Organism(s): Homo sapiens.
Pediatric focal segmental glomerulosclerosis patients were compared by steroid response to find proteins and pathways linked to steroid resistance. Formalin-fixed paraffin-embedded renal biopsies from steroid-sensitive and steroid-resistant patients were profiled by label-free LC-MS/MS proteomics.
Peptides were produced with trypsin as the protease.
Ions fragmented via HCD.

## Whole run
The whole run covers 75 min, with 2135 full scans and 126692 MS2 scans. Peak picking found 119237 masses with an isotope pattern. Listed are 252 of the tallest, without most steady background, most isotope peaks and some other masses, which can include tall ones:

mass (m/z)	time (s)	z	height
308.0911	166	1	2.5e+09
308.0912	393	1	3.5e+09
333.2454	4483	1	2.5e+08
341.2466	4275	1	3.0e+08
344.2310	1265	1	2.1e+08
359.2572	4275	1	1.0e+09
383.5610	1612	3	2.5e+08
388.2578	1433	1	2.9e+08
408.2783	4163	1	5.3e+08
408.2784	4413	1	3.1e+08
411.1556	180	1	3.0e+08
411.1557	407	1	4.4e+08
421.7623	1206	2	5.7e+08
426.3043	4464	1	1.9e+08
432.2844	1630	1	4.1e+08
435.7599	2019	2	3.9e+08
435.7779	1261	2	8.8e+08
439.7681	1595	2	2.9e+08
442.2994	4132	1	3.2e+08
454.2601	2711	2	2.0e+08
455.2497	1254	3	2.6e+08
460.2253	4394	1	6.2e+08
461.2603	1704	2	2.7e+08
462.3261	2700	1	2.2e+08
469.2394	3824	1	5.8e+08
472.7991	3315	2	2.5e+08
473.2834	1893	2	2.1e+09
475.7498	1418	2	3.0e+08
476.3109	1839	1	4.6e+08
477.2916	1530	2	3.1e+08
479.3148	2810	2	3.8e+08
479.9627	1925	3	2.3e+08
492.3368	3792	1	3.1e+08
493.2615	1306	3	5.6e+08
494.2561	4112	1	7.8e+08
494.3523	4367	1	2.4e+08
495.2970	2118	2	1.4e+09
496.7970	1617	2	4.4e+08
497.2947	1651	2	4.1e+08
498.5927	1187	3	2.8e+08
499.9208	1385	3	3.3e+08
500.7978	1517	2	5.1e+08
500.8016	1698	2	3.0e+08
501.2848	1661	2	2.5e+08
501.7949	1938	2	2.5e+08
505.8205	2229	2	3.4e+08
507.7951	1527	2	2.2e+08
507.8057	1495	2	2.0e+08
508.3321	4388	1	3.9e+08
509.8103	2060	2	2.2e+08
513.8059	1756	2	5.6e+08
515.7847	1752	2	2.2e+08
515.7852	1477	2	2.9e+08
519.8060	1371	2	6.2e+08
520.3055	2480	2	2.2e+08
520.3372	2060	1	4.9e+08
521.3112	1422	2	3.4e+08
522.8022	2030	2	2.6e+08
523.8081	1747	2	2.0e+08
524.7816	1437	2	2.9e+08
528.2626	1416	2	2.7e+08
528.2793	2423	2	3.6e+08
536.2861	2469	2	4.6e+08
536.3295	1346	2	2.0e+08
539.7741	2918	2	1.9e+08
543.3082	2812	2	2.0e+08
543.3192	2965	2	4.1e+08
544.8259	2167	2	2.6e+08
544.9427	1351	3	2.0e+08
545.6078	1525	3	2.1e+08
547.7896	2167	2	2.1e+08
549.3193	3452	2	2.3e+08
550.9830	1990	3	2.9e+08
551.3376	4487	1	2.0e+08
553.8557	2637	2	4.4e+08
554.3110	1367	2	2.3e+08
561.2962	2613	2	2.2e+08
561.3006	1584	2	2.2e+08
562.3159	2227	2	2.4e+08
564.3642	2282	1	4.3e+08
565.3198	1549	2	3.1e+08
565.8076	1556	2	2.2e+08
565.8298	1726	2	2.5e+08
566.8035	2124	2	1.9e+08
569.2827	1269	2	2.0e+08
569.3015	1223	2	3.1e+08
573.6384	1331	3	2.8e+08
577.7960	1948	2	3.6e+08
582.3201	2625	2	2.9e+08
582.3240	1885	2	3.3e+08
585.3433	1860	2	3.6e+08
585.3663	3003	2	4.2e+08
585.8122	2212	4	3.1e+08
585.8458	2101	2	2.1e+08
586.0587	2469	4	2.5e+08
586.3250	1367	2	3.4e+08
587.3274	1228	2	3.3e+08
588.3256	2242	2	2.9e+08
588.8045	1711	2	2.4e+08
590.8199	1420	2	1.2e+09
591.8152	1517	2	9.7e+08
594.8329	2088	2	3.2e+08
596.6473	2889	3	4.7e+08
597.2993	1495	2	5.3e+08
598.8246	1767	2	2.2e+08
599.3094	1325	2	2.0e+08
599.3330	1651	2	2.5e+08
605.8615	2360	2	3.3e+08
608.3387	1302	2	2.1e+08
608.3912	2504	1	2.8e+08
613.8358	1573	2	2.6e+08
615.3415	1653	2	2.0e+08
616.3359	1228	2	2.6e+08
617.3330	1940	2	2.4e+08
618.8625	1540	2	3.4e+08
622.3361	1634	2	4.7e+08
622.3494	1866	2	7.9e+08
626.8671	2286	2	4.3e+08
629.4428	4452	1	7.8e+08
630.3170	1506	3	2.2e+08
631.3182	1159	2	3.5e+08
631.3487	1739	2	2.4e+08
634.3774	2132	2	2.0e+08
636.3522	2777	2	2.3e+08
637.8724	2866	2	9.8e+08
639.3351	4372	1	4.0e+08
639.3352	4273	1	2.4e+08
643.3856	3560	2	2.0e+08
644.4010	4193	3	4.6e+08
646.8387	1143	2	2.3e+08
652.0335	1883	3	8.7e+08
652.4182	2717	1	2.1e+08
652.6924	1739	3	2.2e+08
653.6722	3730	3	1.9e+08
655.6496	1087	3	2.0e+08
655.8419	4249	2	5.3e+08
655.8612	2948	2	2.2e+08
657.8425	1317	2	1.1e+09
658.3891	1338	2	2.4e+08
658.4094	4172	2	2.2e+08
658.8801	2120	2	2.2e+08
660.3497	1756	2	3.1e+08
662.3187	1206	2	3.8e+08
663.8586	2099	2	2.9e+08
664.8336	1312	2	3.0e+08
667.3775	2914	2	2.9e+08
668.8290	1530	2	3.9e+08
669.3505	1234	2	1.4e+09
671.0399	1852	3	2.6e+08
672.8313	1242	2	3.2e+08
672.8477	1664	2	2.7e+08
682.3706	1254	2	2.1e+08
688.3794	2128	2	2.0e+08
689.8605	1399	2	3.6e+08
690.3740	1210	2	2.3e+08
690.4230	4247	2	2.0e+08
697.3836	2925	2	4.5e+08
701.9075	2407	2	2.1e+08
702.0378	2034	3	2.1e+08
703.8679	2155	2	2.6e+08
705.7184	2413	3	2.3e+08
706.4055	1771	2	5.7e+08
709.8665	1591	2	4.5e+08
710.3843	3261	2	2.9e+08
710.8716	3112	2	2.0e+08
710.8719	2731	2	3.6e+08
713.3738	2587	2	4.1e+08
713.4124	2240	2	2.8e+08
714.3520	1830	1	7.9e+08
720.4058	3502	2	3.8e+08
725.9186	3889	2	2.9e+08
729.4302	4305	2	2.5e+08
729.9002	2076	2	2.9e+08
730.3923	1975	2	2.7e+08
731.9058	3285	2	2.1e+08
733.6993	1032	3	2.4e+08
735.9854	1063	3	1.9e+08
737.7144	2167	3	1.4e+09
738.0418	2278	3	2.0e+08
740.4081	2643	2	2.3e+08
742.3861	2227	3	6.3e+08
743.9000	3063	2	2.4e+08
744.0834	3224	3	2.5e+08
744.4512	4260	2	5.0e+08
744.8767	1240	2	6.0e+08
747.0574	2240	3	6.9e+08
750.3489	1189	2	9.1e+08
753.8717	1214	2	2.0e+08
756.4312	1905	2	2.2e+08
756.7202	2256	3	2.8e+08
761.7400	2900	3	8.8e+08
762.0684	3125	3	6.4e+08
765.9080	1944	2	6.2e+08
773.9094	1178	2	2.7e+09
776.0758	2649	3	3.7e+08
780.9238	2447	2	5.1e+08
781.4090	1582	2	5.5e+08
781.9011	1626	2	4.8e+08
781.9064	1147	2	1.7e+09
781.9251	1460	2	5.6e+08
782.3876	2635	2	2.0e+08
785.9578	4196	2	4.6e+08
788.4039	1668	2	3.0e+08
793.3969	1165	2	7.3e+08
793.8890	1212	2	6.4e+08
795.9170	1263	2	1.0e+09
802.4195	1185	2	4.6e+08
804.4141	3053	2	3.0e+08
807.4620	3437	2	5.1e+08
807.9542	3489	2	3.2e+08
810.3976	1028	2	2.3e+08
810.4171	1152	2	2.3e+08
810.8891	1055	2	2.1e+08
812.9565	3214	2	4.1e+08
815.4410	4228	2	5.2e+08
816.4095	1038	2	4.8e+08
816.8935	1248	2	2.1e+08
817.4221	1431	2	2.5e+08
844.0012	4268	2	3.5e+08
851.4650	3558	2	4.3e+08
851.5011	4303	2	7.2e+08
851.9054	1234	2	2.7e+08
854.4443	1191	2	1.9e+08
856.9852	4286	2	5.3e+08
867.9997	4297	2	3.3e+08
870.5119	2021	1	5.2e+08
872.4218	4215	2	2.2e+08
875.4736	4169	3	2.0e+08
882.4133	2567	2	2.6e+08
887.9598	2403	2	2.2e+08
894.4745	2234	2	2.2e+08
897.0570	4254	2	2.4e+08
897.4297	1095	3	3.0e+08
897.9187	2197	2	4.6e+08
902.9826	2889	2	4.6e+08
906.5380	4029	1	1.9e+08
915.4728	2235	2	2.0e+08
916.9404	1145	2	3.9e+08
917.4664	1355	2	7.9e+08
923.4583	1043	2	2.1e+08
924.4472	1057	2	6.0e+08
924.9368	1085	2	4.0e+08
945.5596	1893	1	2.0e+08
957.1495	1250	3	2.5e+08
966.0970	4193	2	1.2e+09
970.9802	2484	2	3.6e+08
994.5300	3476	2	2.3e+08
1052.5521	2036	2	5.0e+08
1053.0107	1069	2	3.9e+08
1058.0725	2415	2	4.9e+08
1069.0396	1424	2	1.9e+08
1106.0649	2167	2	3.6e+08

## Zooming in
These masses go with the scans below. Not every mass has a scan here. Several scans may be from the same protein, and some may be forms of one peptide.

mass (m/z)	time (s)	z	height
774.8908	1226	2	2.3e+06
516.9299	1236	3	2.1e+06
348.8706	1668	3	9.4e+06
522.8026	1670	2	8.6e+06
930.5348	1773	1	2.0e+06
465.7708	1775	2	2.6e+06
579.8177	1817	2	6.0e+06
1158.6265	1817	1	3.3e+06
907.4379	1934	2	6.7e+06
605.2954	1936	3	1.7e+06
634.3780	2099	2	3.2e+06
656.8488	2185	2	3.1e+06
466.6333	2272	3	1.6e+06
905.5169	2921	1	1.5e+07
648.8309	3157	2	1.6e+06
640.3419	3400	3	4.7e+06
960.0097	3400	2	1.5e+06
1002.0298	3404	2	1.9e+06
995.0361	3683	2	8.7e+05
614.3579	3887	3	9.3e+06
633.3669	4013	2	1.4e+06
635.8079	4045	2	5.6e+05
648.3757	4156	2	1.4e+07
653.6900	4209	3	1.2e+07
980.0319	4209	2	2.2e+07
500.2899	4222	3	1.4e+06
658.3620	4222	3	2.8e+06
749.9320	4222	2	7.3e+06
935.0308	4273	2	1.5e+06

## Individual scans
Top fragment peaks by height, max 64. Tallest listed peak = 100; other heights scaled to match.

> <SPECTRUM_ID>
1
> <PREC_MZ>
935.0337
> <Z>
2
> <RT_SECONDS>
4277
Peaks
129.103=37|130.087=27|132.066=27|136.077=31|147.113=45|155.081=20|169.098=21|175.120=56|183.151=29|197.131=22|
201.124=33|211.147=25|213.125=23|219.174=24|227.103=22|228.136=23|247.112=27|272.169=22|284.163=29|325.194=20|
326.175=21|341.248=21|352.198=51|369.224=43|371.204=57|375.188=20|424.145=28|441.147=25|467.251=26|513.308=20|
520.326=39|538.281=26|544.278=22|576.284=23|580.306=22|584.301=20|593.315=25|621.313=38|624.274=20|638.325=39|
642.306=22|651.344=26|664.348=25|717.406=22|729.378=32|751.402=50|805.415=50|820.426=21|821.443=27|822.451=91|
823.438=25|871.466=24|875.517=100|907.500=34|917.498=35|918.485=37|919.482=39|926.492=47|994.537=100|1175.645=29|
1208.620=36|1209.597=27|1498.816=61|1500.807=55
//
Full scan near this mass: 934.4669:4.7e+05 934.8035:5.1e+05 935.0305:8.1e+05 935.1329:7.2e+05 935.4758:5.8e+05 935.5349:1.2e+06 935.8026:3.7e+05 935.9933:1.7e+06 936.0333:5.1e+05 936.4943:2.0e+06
Interpretation: [+27.9949]-SVRPGVAIADFVIFPPR
Confidence: 0.35
Could also be: none close
Ions assigned:
ion	m/z
y1+	175.120
int(GVA)	228.136
y2+	272.169
y3-NH3+	352.198
y3+	369.224
b3+	371.204
y7+	875.517
precursor-NH3++	926.492
b10+	994.537
y14+	1498.816
b14+	1500.807

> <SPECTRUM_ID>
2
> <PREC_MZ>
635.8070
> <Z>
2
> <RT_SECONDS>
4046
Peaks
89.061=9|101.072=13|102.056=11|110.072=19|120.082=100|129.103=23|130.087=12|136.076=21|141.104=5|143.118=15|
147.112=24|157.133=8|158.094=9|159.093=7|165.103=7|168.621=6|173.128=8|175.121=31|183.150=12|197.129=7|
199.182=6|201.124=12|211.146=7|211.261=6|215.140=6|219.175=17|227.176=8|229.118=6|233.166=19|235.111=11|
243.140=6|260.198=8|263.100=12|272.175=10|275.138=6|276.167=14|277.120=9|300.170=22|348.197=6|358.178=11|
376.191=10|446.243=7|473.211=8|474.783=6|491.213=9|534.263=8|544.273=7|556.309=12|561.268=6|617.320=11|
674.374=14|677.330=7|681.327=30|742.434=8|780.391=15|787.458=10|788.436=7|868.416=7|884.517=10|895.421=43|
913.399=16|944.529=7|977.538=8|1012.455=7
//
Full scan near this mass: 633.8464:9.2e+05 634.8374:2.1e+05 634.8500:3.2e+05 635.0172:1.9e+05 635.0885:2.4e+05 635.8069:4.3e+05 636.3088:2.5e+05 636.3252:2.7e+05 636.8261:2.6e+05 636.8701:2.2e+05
Interpretation: [+27.9949]-FSIDVFEETR
Confidence: 0.85
Could also be: none close
Ions assigned:
ion	m/z
E immonium	102.056
F immonium	120.082
y1-NH3+	158.094
y1+	175.121
a2+	235.111
b2+	263.100
y2+	276.167
a3+	348.197
b3-H2O+	358.178
b3+	376.191
b4-H2O+	473.211
b4+	491.213
y5+	681.327
y6+	780.391
y7+	895.421

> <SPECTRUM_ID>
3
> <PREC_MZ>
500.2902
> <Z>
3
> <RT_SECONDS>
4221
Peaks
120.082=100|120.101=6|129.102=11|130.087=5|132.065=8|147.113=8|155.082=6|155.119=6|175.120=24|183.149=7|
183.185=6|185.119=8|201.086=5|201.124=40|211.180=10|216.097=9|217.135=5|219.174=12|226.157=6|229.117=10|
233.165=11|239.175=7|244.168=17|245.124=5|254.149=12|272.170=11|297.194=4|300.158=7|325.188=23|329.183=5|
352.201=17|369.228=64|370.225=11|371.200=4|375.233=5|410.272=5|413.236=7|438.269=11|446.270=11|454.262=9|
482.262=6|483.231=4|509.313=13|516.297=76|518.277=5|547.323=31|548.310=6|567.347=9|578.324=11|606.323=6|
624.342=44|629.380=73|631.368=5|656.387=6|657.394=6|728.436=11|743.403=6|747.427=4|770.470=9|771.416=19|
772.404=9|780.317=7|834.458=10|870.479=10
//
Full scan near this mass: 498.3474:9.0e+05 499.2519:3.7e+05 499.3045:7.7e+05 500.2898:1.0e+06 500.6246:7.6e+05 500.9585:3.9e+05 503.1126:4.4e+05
Interpretation: PGVAIADFVIFPPR
Confidence: 0.99
Could also be: none close
Ions assigned:
ion	m/z
F immonium	120.082
b2+	155.082
y1+	175.120
y3++	185.119
a3+	226.157
b3+	254.149
y2+	272.170
a4+	297.194
int(IAD)	300.158
b4+	325.188
y3-NH3+	352.201
y3+	369.228
b5+	438.269
b6+	509.313
y4+	516.297
b7-H2O+	606.323
b7+	624.342
y5+	629.380
y6+	728.436
b8+	771.416
b9+	870.479

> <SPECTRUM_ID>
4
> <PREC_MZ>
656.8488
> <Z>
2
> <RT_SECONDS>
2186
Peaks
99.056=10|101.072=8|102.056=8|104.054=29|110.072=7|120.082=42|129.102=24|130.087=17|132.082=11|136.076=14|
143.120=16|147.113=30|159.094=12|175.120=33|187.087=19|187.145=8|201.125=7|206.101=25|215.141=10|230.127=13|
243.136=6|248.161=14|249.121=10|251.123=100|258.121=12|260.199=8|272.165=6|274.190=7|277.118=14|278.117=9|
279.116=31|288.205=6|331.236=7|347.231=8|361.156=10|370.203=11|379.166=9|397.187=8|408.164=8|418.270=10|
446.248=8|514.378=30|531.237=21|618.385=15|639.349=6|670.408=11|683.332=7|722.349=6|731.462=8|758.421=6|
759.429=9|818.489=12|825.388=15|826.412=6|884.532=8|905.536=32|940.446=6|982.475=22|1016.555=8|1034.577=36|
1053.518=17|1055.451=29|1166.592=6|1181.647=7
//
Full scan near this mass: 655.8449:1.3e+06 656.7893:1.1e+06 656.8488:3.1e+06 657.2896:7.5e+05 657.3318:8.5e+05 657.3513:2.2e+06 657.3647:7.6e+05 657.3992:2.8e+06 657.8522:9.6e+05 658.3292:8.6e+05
Interpretation: MFESSLSLAVTK
Confidence: 0.99
Could also be: none close
Ions assigned:
ion	m/z
E immonium	102.056
M immonium	104.054
F immonium	120.082
y1-H2O+	129.102
y1-NH3+	130.087
y1+	147.113
int(SL)	201.125
y2+	248.161
a2+	251.123
int(FE)	277.118
b2+	279.116
y3+	347.231
b3+	408.164
y4+	418.270
y6+	618.385
y7+	731.462
y9+	905.536
y10+	1034.577
b11+	1166.592
y11+	1181.647

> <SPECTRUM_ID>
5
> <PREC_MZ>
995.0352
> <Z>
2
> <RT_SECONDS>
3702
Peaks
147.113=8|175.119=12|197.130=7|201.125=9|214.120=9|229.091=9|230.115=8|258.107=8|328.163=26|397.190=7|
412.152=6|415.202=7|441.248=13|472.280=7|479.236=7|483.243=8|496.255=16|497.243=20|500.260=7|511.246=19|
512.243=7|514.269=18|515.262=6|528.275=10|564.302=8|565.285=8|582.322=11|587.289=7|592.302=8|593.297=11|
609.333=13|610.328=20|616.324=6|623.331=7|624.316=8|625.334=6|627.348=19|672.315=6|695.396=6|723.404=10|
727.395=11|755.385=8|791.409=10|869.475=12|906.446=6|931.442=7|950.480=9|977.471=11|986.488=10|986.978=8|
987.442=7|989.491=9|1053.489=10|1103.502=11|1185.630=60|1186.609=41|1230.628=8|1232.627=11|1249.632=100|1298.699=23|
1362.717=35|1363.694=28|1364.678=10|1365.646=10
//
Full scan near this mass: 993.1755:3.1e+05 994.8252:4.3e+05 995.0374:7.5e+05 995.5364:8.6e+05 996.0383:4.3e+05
Interpretation: unassigned

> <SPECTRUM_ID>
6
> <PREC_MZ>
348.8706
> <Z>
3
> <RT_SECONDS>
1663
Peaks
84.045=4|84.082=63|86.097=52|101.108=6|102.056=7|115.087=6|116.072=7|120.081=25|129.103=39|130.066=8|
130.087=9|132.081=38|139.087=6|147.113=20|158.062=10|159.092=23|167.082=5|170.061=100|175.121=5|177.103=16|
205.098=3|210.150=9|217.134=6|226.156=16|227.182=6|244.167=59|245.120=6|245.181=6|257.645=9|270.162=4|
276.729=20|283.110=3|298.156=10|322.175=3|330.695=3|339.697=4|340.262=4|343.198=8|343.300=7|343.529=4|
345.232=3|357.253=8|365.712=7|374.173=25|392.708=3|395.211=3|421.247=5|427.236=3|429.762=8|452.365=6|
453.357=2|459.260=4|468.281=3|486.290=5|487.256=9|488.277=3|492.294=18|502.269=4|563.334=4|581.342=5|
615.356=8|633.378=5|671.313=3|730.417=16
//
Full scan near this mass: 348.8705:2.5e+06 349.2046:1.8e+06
Interpretation: WKPFEIPK
Confidence: 0.99
Could also be: none close
Ions assigned:
ion	m/z
E-H2O immonium	84.045
K-NH3 immonium	84.082
L/I immonium	86.097
K immonium	101.108
E immonium	102.056
F immonium	120.081
y1-H2O+	129.103
y1-NH3+	130.087
y1+	147.113
W immonium	159.092
y2-H2O+	226.156
y2+	244.167
b2-NH3+	298.156
y3+	357.253
y6++	365.712
int(PFE)	374.173
b6-NH3++	392.708
b3-NH3+	395.211
y7-NH3++	421.247
y7++	429.762
y4-H2O+	468.281
y4+	486.290
int(PFEI)	487.256
int(KPFE)	502.269
y5-H2O+	615.356
y6+	730.417

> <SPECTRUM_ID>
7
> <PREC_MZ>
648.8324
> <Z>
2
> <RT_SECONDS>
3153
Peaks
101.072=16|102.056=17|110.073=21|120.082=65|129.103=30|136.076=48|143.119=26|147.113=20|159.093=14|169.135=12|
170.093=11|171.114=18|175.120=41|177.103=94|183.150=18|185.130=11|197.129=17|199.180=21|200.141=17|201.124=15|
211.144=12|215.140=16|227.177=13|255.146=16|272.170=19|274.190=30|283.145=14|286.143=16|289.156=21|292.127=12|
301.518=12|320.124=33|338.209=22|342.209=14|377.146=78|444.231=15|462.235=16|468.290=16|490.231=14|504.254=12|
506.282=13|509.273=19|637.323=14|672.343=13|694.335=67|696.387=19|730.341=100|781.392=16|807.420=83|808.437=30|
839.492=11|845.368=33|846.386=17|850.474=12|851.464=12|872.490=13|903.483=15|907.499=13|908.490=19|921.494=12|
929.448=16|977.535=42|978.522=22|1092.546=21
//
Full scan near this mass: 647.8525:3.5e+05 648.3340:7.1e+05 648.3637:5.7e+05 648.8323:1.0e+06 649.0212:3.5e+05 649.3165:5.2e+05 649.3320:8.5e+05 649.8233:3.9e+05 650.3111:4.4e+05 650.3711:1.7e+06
Interpretation: [+57.0215]-FDGILGMAYPR
Confidence: 0.90
Could also be: none close
Ions assigned:
ion	m/z
F immonium	120.082
Y immonium	136.076
int(GI-CO)	143.119
int(GI)	171.114
y1+	175.120
a1+	177.103
int(IL-CO)	199.180
int(IL)	227.177
y2-NH3+	255.146
y2+	272.170
a2+	292.127
b2+	320.124
b3+	377.146
a4+	462.235
b4+	490.231
y4+	506.282
y5+	637.323
y6+	694.335
y7+	807.420
y8-NH3+	903.483
y9+	977.535
y10+	1092.546

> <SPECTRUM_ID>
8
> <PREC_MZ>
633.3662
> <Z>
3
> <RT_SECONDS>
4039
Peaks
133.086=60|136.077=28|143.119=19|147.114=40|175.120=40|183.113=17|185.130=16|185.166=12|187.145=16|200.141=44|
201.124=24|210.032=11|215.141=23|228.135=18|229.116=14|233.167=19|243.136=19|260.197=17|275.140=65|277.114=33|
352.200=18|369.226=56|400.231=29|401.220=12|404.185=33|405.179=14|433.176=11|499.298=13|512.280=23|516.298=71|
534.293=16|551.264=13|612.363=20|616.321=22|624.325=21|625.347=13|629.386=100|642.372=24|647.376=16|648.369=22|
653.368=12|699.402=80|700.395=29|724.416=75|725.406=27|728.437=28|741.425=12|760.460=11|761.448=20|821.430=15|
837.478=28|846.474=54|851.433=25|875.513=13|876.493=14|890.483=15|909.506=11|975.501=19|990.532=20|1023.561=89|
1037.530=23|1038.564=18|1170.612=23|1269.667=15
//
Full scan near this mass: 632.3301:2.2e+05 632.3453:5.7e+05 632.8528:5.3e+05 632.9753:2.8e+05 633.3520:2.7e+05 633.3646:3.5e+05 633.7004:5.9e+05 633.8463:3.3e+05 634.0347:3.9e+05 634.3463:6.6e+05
Relative to scan 3, this peptide measures about 399.23 Da heavier. Shared peaks include that scan's y1+, y3+, y4+, y5+ and y6+. Shifted by that mass: that scan's b3+ to 653.368 (b6+ here), b4+ to 724.416 (b7+ here), b5+ to 837.478 (b8+ here), b7+ to 1023.561 (b10+ here).
Interpretation: [+57.0215]-SVRPGVAIADFVIFPPR
Confidence: 0.65
Could also be: none close
Ions assigned:
ion	m/z
y1+	175.120
int(GVA)	228.135
y3-NH3+	352.200
y3+	369.226
b3+	400.231
b10++	512.280
y4+	516.298
y5-NH3+	612.363
y5+	629.386
b6+	653.368
b7+	724.416
y6+	728.437
y14-NH3++	741.425
b8+	837.478
y7+	875.513
y8+	990.532
b10+	1023.561
b11+	1170.612

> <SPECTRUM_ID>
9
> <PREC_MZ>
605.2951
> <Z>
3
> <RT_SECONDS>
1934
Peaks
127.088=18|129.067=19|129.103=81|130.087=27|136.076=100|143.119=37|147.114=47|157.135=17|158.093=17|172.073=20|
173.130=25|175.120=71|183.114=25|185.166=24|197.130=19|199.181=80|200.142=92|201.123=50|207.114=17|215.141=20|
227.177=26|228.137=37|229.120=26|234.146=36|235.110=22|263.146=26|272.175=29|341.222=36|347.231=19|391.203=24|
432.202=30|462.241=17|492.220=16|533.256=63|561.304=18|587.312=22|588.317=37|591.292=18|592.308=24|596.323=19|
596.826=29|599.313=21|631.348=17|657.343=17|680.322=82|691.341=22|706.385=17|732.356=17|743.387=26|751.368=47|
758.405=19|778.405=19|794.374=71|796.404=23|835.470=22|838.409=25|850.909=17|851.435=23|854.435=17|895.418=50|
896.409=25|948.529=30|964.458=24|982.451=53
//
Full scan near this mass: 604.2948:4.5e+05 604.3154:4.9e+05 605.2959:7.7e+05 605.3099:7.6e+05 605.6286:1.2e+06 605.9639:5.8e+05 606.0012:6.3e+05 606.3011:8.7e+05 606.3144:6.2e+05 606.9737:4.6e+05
Interpretation: NLYAEQLSGSAFTC[+57.0215]PR
Confidence: 0.99
Could also be: none close
Ions assigned:
ion	m/z
Y immonium	136.076
y1-NH3+	158.093
y1+	175.120
a2+	200.142
b2+	228.137
y2+	272.175
b3+	391.203
y3+	432.202
b4+	462.241
y4+	533.256
b5+	591.292
y5+	680.322
y6+	751.368
y7+	838.409
y8+	895.418
y9+	982.451

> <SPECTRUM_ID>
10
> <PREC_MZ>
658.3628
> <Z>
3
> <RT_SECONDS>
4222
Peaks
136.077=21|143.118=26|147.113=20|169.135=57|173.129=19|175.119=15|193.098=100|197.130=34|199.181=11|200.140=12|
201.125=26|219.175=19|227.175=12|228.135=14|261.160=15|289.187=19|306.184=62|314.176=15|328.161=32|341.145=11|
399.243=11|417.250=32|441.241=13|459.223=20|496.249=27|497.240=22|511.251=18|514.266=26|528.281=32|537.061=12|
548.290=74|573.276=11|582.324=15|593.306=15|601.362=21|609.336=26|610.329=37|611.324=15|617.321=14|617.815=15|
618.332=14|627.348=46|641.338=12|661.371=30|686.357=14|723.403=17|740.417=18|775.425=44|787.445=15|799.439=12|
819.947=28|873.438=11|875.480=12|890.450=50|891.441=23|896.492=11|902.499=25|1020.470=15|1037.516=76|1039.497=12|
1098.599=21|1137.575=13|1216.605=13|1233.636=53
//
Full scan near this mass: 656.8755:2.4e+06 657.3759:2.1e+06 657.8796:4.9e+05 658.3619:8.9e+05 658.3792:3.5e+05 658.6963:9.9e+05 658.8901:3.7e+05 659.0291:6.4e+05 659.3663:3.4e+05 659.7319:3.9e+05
Interpretation: unidentified

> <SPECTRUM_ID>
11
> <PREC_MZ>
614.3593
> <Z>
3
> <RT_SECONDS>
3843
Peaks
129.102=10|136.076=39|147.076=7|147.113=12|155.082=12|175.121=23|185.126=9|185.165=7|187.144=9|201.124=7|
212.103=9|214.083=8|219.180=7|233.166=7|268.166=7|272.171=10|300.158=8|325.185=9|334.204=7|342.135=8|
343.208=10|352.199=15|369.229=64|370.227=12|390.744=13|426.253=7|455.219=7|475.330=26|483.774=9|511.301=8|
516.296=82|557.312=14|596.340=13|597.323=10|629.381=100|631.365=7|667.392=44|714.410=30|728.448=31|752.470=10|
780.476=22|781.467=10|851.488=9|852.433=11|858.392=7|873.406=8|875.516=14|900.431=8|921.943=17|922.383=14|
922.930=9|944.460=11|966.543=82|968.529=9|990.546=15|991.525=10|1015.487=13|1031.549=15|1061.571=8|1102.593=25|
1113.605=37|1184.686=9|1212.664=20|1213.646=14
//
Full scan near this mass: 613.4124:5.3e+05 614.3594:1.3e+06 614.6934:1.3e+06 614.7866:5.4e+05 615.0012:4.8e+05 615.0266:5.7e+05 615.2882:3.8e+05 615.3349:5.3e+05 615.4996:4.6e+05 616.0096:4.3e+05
Against scan 3, the neutral mass is about 342.21 Da heavier. The peaks in common include that scan's y1+, y2+, y3+, y4+, y5+ and y6+. Moved by the same mass: that scan's b4+ to 667.392 (b7+ here), b5+ to 780.476 (b8+ here), b7+ to 966.543 (b10+ here), b8+ to 1113.605 (b11+ here), b9+ to 1212.664 (b12+ here).
Interpretation: SVRPGVAIADFVIFPPR
Confidence: 0.99
Could also be: none close
Ions assigned:
ion	m/z
int(PG)	155.082
y1+	175.121
y2+	272.171
int(IAD)	300.158
b7++	334.204
b3+	343.208
y3-NH3+	352.199
y3+	369.229
b8++	390.744
b9++	426.253
b10++	483.774
y4+	516.296
b11++	557.312
b6+	596.340
y5+	629.381
b7+	667.392
y6+	728.448
b8+	780.476
y7+	875.516
b10+	966.543
y8+	990.546
y9+	1061.571
b11+	1113.605
a12+	1184.686
b12+	1212.664

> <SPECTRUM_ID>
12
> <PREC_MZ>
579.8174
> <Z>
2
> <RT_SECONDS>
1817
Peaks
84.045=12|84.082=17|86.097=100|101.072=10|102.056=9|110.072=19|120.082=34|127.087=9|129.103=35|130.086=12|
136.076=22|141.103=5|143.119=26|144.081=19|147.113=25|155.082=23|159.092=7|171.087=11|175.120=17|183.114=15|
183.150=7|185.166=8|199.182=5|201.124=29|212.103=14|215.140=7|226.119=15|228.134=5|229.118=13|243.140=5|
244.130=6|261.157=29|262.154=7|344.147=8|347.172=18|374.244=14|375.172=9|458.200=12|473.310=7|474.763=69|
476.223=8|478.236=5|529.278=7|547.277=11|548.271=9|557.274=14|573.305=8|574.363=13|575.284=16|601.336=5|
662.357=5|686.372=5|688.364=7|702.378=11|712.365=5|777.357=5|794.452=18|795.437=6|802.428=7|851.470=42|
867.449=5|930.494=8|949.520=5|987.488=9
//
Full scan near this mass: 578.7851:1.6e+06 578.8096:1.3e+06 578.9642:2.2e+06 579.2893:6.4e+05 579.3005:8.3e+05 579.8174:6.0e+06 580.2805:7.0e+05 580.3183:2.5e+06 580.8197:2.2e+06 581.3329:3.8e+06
Interpretation: [-17.0265]-QVPGGYTVINK
Confidence: 0.99
Could also be: none close
Ions assigned:
ion	m/z
a1+	84.045
K-NH3 immonium	84.082
L/I immonium	86.097
Q immonium	101.072
int(PG-CO)	127.087
y1-H2O+	129.103
y1-NH3+	130.086
Y immonium	136.076
y1+	147.113
int(PG)	155.082
a2+	183.114
int(TV)	201.124
int(PGG)	212.103
int(IN)	228.134
y2-NH3+	244.130
y2+	261.157
b4-H2O+	347.172
y3+	374.244
int(PGGY)	375.172
y4+	473.310
y9++	474.763
y5+	574.363
int(PGGYTV)	575.284
y7+	794.452
y8+	851.470
y9-H2O+	930.494

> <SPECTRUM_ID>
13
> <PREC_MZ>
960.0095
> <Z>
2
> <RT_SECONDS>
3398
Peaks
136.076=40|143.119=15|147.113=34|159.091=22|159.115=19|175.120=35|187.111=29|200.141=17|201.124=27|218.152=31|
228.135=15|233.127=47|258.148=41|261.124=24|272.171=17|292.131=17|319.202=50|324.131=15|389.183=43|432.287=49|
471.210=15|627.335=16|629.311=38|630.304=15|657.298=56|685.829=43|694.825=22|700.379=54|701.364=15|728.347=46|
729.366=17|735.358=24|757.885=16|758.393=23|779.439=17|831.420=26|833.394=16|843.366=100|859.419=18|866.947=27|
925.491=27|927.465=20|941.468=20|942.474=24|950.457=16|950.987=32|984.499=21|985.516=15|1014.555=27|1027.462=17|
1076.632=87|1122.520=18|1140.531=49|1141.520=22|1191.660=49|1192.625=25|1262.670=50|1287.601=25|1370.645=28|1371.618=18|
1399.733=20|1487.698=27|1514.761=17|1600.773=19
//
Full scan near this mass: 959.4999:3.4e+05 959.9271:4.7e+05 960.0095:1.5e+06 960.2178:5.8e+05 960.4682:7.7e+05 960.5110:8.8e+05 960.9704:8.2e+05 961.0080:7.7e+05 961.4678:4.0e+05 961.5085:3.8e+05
Interpretation: SVAFDHADPSIFTVLTAK
Confidence: 0.99
Could also be: none close
Ions assigned:
ion	m/z
y1+	147.113
a2+	159.115
b2+	187.111
y2-H2O+	200.141
y2-NH3+	201.124
y2+	218.152
b3+	258.148
y3+	319.202
int(DHA)	324.131
y4+	432.287
b6+	657.298
b13-H2O++	685.829
b13++	694.825
y13++	700.379
b7+	728.347
b14-H2O++	735.358
y14++	757.885
y14++ isotope	758.393
y15++	831.420
b8+	843.366
y16++	866.947
precursor-H2O++	950.987
b10+	1027.462
y10+	1076.632
b11-H2O+	1122.520
b11+	1140.531
y11+	1191.660
b12+	1287.601
b13-H2O+	1370.645
y13+	1399.733
b14+	1487.698
y14+	1514.761
b15+	1600.773

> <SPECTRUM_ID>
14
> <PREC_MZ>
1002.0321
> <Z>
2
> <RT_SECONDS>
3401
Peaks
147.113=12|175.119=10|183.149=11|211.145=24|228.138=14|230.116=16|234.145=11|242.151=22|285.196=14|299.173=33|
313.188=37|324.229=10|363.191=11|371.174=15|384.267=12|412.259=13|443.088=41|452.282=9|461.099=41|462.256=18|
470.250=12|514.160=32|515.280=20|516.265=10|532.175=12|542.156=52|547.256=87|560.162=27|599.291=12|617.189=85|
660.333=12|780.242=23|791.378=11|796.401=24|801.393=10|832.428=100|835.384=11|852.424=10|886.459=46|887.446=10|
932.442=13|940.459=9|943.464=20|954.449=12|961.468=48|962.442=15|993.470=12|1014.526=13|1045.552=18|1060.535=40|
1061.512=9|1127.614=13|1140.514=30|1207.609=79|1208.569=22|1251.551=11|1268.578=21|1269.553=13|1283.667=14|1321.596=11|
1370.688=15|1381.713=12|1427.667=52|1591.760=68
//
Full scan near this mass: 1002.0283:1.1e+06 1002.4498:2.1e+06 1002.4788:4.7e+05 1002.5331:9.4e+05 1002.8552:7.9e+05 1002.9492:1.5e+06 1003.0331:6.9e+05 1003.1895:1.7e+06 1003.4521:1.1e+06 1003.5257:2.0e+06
Interpretation: AIGAVPLIQGEYMIPC[+57.0215]E[+14.0157]K
Confidence: 0.85
Could also be: none close
Ions assigned:
ion	m/z
y1+	147.113
b3+	242.151
int(IQG)	299.173
b4+	313.188
int(PLI)	324.229
int(IPC[+57.0215])	371.174
b5+	412.259
y4+	547.256
y5+	660.333
y6+	791.378
y13++	796.401
y7+	954.449
y9+	1140.514
y10-NH3+	1251.551
y10+	1268.578

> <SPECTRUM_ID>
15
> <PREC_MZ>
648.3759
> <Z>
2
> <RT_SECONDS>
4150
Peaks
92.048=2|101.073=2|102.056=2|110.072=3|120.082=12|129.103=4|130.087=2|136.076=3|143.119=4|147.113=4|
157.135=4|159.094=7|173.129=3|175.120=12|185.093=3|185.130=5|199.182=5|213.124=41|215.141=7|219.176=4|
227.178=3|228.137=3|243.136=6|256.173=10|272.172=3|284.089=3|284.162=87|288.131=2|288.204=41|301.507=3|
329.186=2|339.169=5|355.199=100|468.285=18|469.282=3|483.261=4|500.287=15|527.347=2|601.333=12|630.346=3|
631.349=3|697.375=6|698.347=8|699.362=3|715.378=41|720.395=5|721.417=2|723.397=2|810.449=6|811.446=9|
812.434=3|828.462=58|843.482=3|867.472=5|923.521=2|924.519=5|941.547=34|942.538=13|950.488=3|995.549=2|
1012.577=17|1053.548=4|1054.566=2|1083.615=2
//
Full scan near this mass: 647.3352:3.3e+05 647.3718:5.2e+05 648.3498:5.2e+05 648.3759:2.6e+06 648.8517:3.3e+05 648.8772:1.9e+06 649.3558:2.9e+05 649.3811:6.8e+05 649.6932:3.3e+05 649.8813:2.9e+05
Interpretation: [+27.9949]-IAAAILNTPDLR
Confidence: 0.90
Could also be: none close
Ions assigned:
ion	m/z
y1+	175.120
a2+	185.130
int(IL-CO)	199.182
b2+	213.124
int(IL)	227.178
int(LN)	228.137
b3+	284.162
y2+	288.204
int(LNT)	329.186
b4+	355.199
b5+	468.285
y4-NH3+	483.261
y4+	500.287
y5+	601.333
y6-NH3+	698.347
y6+	715.378
y7-H2O+	810.449
y7+	828.462
y8-NH3+	924.519
y8+	941.547
y9-NH3+	995.549
y9+	1012.577
y10+	1083.615

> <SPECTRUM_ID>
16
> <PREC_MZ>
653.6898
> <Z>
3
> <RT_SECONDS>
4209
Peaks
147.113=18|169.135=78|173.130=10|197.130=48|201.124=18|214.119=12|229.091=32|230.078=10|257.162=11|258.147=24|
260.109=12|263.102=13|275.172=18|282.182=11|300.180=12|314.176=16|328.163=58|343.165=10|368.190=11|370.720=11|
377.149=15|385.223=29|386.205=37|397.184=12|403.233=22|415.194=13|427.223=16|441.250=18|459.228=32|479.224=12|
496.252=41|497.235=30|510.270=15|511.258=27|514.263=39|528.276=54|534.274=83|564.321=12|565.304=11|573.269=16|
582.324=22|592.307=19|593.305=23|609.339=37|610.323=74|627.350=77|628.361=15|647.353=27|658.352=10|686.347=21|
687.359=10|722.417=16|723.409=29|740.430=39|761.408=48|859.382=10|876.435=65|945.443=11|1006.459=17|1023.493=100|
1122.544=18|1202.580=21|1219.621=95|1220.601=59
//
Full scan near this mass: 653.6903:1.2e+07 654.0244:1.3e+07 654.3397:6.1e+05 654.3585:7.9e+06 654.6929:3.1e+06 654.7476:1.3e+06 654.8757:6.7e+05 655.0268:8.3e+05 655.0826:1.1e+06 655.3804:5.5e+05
Interpretation: ISVNNVLPVFDNLMQQK
Confidence: 0.99
Could also be: none close
Ions assigned:
ion	m/z
y1+	147.113
int(PV-CO)	169.135
a2+	173.130
int(PV)	197.130
b2+	201.124
int(VN)	214.119
int(DN)	230.078
y2-H2O+	257.162
y2-NH3+	258.147
int(MQ)	260.109
int(FD)	263.102
y2+	275.172
b3-H2O+	282.182
int(VNN)	328.163
int(DNL)	343.165
int(FDN)	377.149
y3-H2O+	385.223
y3-NH3+	386.205
y3+	403.233
int(SVNN)	415.194
int(NNVL)	441.250
int(PVFD)	459.228
b5-H2O+	510.270
b5-NH3+	511.258
b5+	528.276
y4+	534.274
int(PVFDN)	573.269
b6-H2O+	609.339
b6-NH3+	610.323
b6+	627.350
y5+	647.353
y11-NH3++	658.352
b7-H2O+	722.417
b7-NH3+	723.409
b7+	740.430
y6+	761.408
y7+	876.435
y8-NH3+	1006.459
y8+	1023.493
y9+	1122.544
y10-NH3+	1202.580
y10+	1219.621

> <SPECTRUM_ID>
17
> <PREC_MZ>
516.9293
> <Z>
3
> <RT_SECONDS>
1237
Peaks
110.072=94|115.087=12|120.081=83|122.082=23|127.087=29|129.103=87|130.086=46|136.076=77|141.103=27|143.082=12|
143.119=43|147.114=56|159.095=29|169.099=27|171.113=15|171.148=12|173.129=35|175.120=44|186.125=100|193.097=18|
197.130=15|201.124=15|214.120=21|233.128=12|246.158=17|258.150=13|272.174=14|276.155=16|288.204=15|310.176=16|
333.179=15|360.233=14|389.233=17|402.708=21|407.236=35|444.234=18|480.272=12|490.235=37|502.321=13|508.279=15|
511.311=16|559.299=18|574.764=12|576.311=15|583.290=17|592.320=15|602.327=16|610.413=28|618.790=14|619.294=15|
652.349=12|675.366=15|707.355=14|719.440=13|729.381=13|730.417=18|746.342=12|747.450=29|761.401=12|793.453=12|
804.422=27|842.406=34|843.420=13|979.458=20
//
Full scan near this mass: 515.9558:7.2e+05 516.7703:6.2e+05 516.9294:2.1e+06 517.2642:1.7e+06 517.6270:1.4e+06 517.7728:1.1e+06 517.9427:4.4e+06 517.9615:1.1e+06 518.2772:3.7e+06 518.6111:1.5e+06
Interpretation: NVVAWHGNYTPYK
Confidence: 0.99
Could also be: none close
Ions assigned:
ion	m/z
H immonium	110.072
y1-H2O+	129.103
y1-NH3+	130.086
Y immonium	136.076
y1+	147.114
a2+	186.125
b2+	214.120
y2+	310.176
y3+	407.236
y8++	490.235
y4+	508.279
y9-NH3++	574.764
y10++	618.790
y10++ isotope	619.294
b6+	707.355
y7+	842.406
y8+	979.458

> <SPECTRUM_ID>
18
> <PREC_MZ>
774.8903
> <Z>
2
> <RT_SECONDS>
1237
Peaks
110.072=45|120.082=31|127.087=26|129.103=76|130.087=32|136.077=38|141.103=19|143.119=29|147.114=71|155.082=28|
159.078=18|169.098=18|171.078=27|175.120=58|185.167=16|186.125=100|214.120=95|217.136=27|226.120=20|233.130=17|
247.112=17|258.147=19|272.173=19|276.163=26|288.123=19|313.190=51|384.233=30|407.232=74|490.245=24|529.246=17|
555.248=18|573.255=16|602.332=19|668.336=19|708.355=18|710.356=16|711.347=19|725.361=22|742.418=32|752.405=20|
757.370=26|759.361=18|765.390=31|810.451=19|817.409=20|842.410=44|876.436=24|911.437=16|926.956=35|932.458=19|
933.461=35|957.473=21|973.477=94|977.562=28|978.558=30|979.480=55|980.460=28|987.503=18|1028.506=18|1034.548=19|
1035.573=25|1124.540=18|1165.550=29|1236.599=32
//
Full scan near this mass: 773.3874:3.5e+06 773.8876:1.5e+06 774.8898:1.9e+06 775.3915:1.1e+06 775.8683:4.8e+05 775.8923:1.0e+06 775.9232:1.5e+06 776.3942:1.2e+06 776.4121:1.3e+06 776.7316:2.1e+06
Same neutral mass as scan 17, at another charge and at about the same time. Shared peaks include that scan's b2+, y1+, y3+, y7+, y8+ and y8++.
Interpretation: NVVAWHGNYTPYK
Confidence: 0.99
Could also be: none close
Ions assigned:
ion	m/z
H immonium	110.072
y1-H2O+	129.103
y1-NH3+	130.087
Y immonium	136.077
y1+	147.114
a2+	186.125
b2+	214.120
b3+	313.190
b4+	384.233
y3+	407.232
y8++	490.245
y11++	668.336
y7+	842.410
y8+	979.480
b10-H2O+	1124.540
y9+	1165.550
y10+	1236.599

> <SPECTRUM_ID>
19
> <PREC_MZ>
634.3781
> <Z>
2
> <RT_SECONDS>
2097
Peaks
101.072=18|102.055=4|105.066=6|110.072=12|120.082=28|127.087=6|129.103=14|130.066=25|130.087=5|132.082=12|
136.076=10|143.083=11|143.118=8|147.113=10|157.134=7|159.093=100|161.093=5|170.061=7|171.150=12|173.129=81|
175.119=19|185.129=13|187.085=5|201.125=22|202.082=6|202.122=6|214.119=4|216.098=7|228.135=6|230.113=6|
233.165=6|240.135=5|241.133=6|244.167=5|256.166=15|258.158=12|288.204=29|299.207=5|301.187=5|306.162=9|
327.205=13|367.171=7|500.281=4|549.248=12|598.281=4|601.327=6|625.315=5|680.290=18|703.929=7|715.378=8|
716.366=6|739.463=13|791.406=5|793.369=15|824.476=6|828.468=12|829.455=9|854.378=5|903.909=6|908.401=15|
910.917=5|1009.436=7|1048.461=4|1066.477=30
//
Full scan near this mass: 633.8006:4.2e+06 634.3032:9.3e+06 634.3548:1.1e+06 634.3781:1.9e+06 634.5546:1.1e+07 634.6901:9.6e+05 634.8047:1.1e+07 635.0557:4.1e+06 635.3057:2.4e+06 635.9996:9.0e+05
Against scan 15, this peptide measures about 28.00 Da lighter. The peaks in common include scan 15's y1+, y2+, y4+, y5+, y6+ and y7+. Moved by the same mass: that scan's b2+ to 185.129, b3+ to 256.166, b4+ to 327.205.
Interpretation: IAAAILNTPDLR
Confidence: 0.99
Could also be: none close
Ions assigned:
ion	m/z
a2+	157.134
y1+	175.119
b2+	185.129
b3+	256.166
y2+	288.204
a4+	299.207
b4+	327.205
y4+	500.281
y5+	601.327
y6+	715.378
y7+	828.468

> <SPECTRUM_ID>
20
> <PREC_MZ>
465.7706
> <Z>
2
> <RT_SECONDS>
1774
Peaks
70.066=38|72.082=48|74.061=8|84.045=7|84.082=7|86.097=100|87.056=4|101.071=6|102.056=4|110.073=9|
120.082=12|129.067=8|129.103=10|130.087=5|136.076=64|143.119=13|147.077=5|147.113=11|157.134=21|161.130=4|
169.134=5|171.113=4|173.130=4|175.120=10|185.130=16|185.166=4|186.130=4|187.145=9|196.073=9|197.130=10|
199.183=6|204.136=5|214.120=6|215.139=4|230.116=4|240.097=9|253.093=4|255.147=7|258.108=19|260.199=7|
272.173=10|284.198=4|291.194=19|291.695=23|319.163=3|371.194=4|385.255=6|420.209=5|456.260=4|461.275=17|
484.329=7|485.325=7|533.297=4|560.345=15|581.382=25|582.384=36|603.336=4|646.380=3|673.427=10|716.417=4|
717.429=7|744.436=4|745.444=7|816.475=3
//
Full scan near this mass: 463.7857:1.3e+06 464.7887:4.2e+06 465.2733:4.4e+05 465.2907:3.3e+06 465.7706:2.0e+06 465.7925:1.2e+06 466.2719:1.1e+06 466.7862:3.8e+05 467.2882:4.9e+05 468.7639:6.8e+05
Interpretation: [+27.9949]-TQLVSNLK
Confidence: 0.90
Could also be: none close
Ions assigned:
ion	m/z
V immonium	72.082
T immonium	74.061
Q-NH3 immonium	84.045
K-NH3 immonium	84.082
L/I immonium	86.097
N immonium	87.056
Q immonium	101.071
a1+	102.056
y1-H2O+	129.103
y1-NH3+	130.087
y1+	147.113
a2+	230.116
b2-H2O+	240.097
b2+	258.108
y2+	260.199
b3+	371.194
y4+	461.275
y5+	560.345
y6+	673.427

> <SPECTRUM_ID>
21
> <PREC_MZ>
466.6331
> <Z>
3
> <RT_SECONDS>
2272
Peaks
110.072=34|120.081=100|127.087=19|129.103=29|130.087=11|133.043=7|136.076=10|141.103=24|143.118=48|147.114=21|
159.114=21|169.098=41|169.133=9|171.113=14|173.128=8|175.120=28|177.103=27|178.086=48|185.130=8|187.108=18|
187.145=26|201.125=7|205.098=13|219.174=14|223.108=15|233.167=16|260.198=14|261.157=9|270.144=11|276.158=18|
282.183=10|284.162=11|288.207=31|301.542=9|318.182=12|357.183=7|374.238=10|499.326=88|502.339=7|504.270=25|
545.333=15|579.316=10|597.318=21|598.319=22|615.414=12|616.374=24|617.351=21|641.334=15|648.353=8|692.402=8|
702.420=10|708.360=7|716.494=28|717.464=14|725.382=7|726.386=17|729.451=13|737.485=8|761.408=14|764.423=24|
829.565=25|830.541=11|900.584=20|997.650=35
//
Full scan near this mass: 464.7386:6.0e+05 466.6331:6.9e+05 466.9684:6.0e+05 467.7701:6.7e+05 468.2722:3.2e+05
Interpretation: VSTLPAITLKLGGK
Confidence: 0.99
Could also be: none close
Ions assigned:
ion	m/z
y1-H2O+	129.103
y1-NH3+	130.087
y1+	147.114
a2+	159.114
b2-H2O+	169.098
b2+	187.108
y3+	261.157
b3-H2O+	270.144
int(LPA)	282.183
y4+	374.238
y10++	499.326
y5+	502.339
y6+	615.414
y8+	829.565
y9+	900.584
y10+	997.650

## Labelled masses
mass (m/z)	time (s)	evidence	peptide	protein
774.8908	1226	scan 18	NVVAWHGNYTPYK	HGD
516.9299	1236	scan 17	NVVAWHGNYTPYK	HGD
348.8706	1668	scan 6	WKPFEIPK	HGD
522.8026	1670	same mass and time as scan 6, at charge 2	WKPFEIPK	HGD
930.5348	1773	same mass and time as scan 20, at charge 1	[+27.9949]-TQLVSNLK	GOT2
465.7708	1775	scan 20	[+27.9949]-TQLVSNLK	GOT2
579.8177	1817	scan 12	[-17.0265]-QVPGGYTVINK	HGD
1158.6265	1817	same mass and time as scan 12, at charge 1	[-17.0265]-QVPGGYTVINK	HGD
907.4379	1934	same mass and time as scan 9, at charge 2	NLYAEQLSGSAFTC[+57.0215]PR	HGD
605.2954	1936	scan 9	NLYAEQLSGSAFTC[+57.0215]PR	HGD
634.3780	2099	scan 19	IAAAILNTPDLR	GOT2
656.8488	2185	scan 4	MFESSLSLAVTK	HGD
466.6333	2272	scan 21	VSTLPAITLKLGGK	CTSD
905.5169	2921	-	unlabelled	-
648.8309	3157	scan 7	[+57.0215]-FDGILGMAYPR	CTSD
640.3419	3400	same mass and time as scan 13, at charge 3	SVAFDHADPSIFTVLTAK	HGD
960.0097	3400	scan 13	SVAFDHADPSIFTVLTAK	HGD
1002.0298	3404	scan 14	AIGAVPLIQGEYMIPC[+57.0215]E[+14.0157]K	CTSD
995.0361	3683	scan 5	unlabelled	-
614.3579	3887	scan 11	SVRPGVAIADFVIFPPR	HGD
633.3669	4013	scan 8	[+57.0215]-SVRPGVAIADFVIFPPR (uncertain)	HGD, if the peptide is right
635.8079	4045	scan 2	[+27.9949]-FSIDVFEETR	HGD
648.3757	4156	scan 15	[+27.9949]-IAAAILNTPDLR	GOT2
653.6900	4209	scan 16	ISVNNVLPVFDNLMQQK	CTSD
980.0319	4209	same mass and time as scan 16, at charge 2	ISVNNVLPVFDNLMQQK	CTSD
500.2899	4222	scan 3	PGVAIADFVIFPPR	HGD
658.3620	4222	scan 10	unlabelled	-
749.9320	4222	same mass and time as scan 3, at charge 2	PGVAIADFVIFPPR	HGD
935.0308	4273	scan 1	[+27.9949]-SVRPGVAIADFVIFPPR (only a guess)	HGD, if the peptide is right

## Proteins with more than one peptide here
- Scans 2, 3, 4, 6, 9, 11, 12, 13, 17 and 18: 9 peptides of Homogentisate 1,2-dioxygenase (HGD, Q93099). These scans cover residues 38-53, 97-104, 188-197, 238-248, 264-276, 287-321 and 399-410 of its 445 residues. Scans 1 and 8 may belong here too.
- Scans 7, 14, 16 and 21: 4 peptides of Cathepsin D (CTSD, P07339). These scans cover residues 195-222 and 314-345 of its 412 residues.
- Scans 15, 19 and 20: 2 peptides of Aspartate aminotransferase, mitochondrial (GOT2, P00505). These scans cover residues 326-337 and 356-363 of its 430 residues.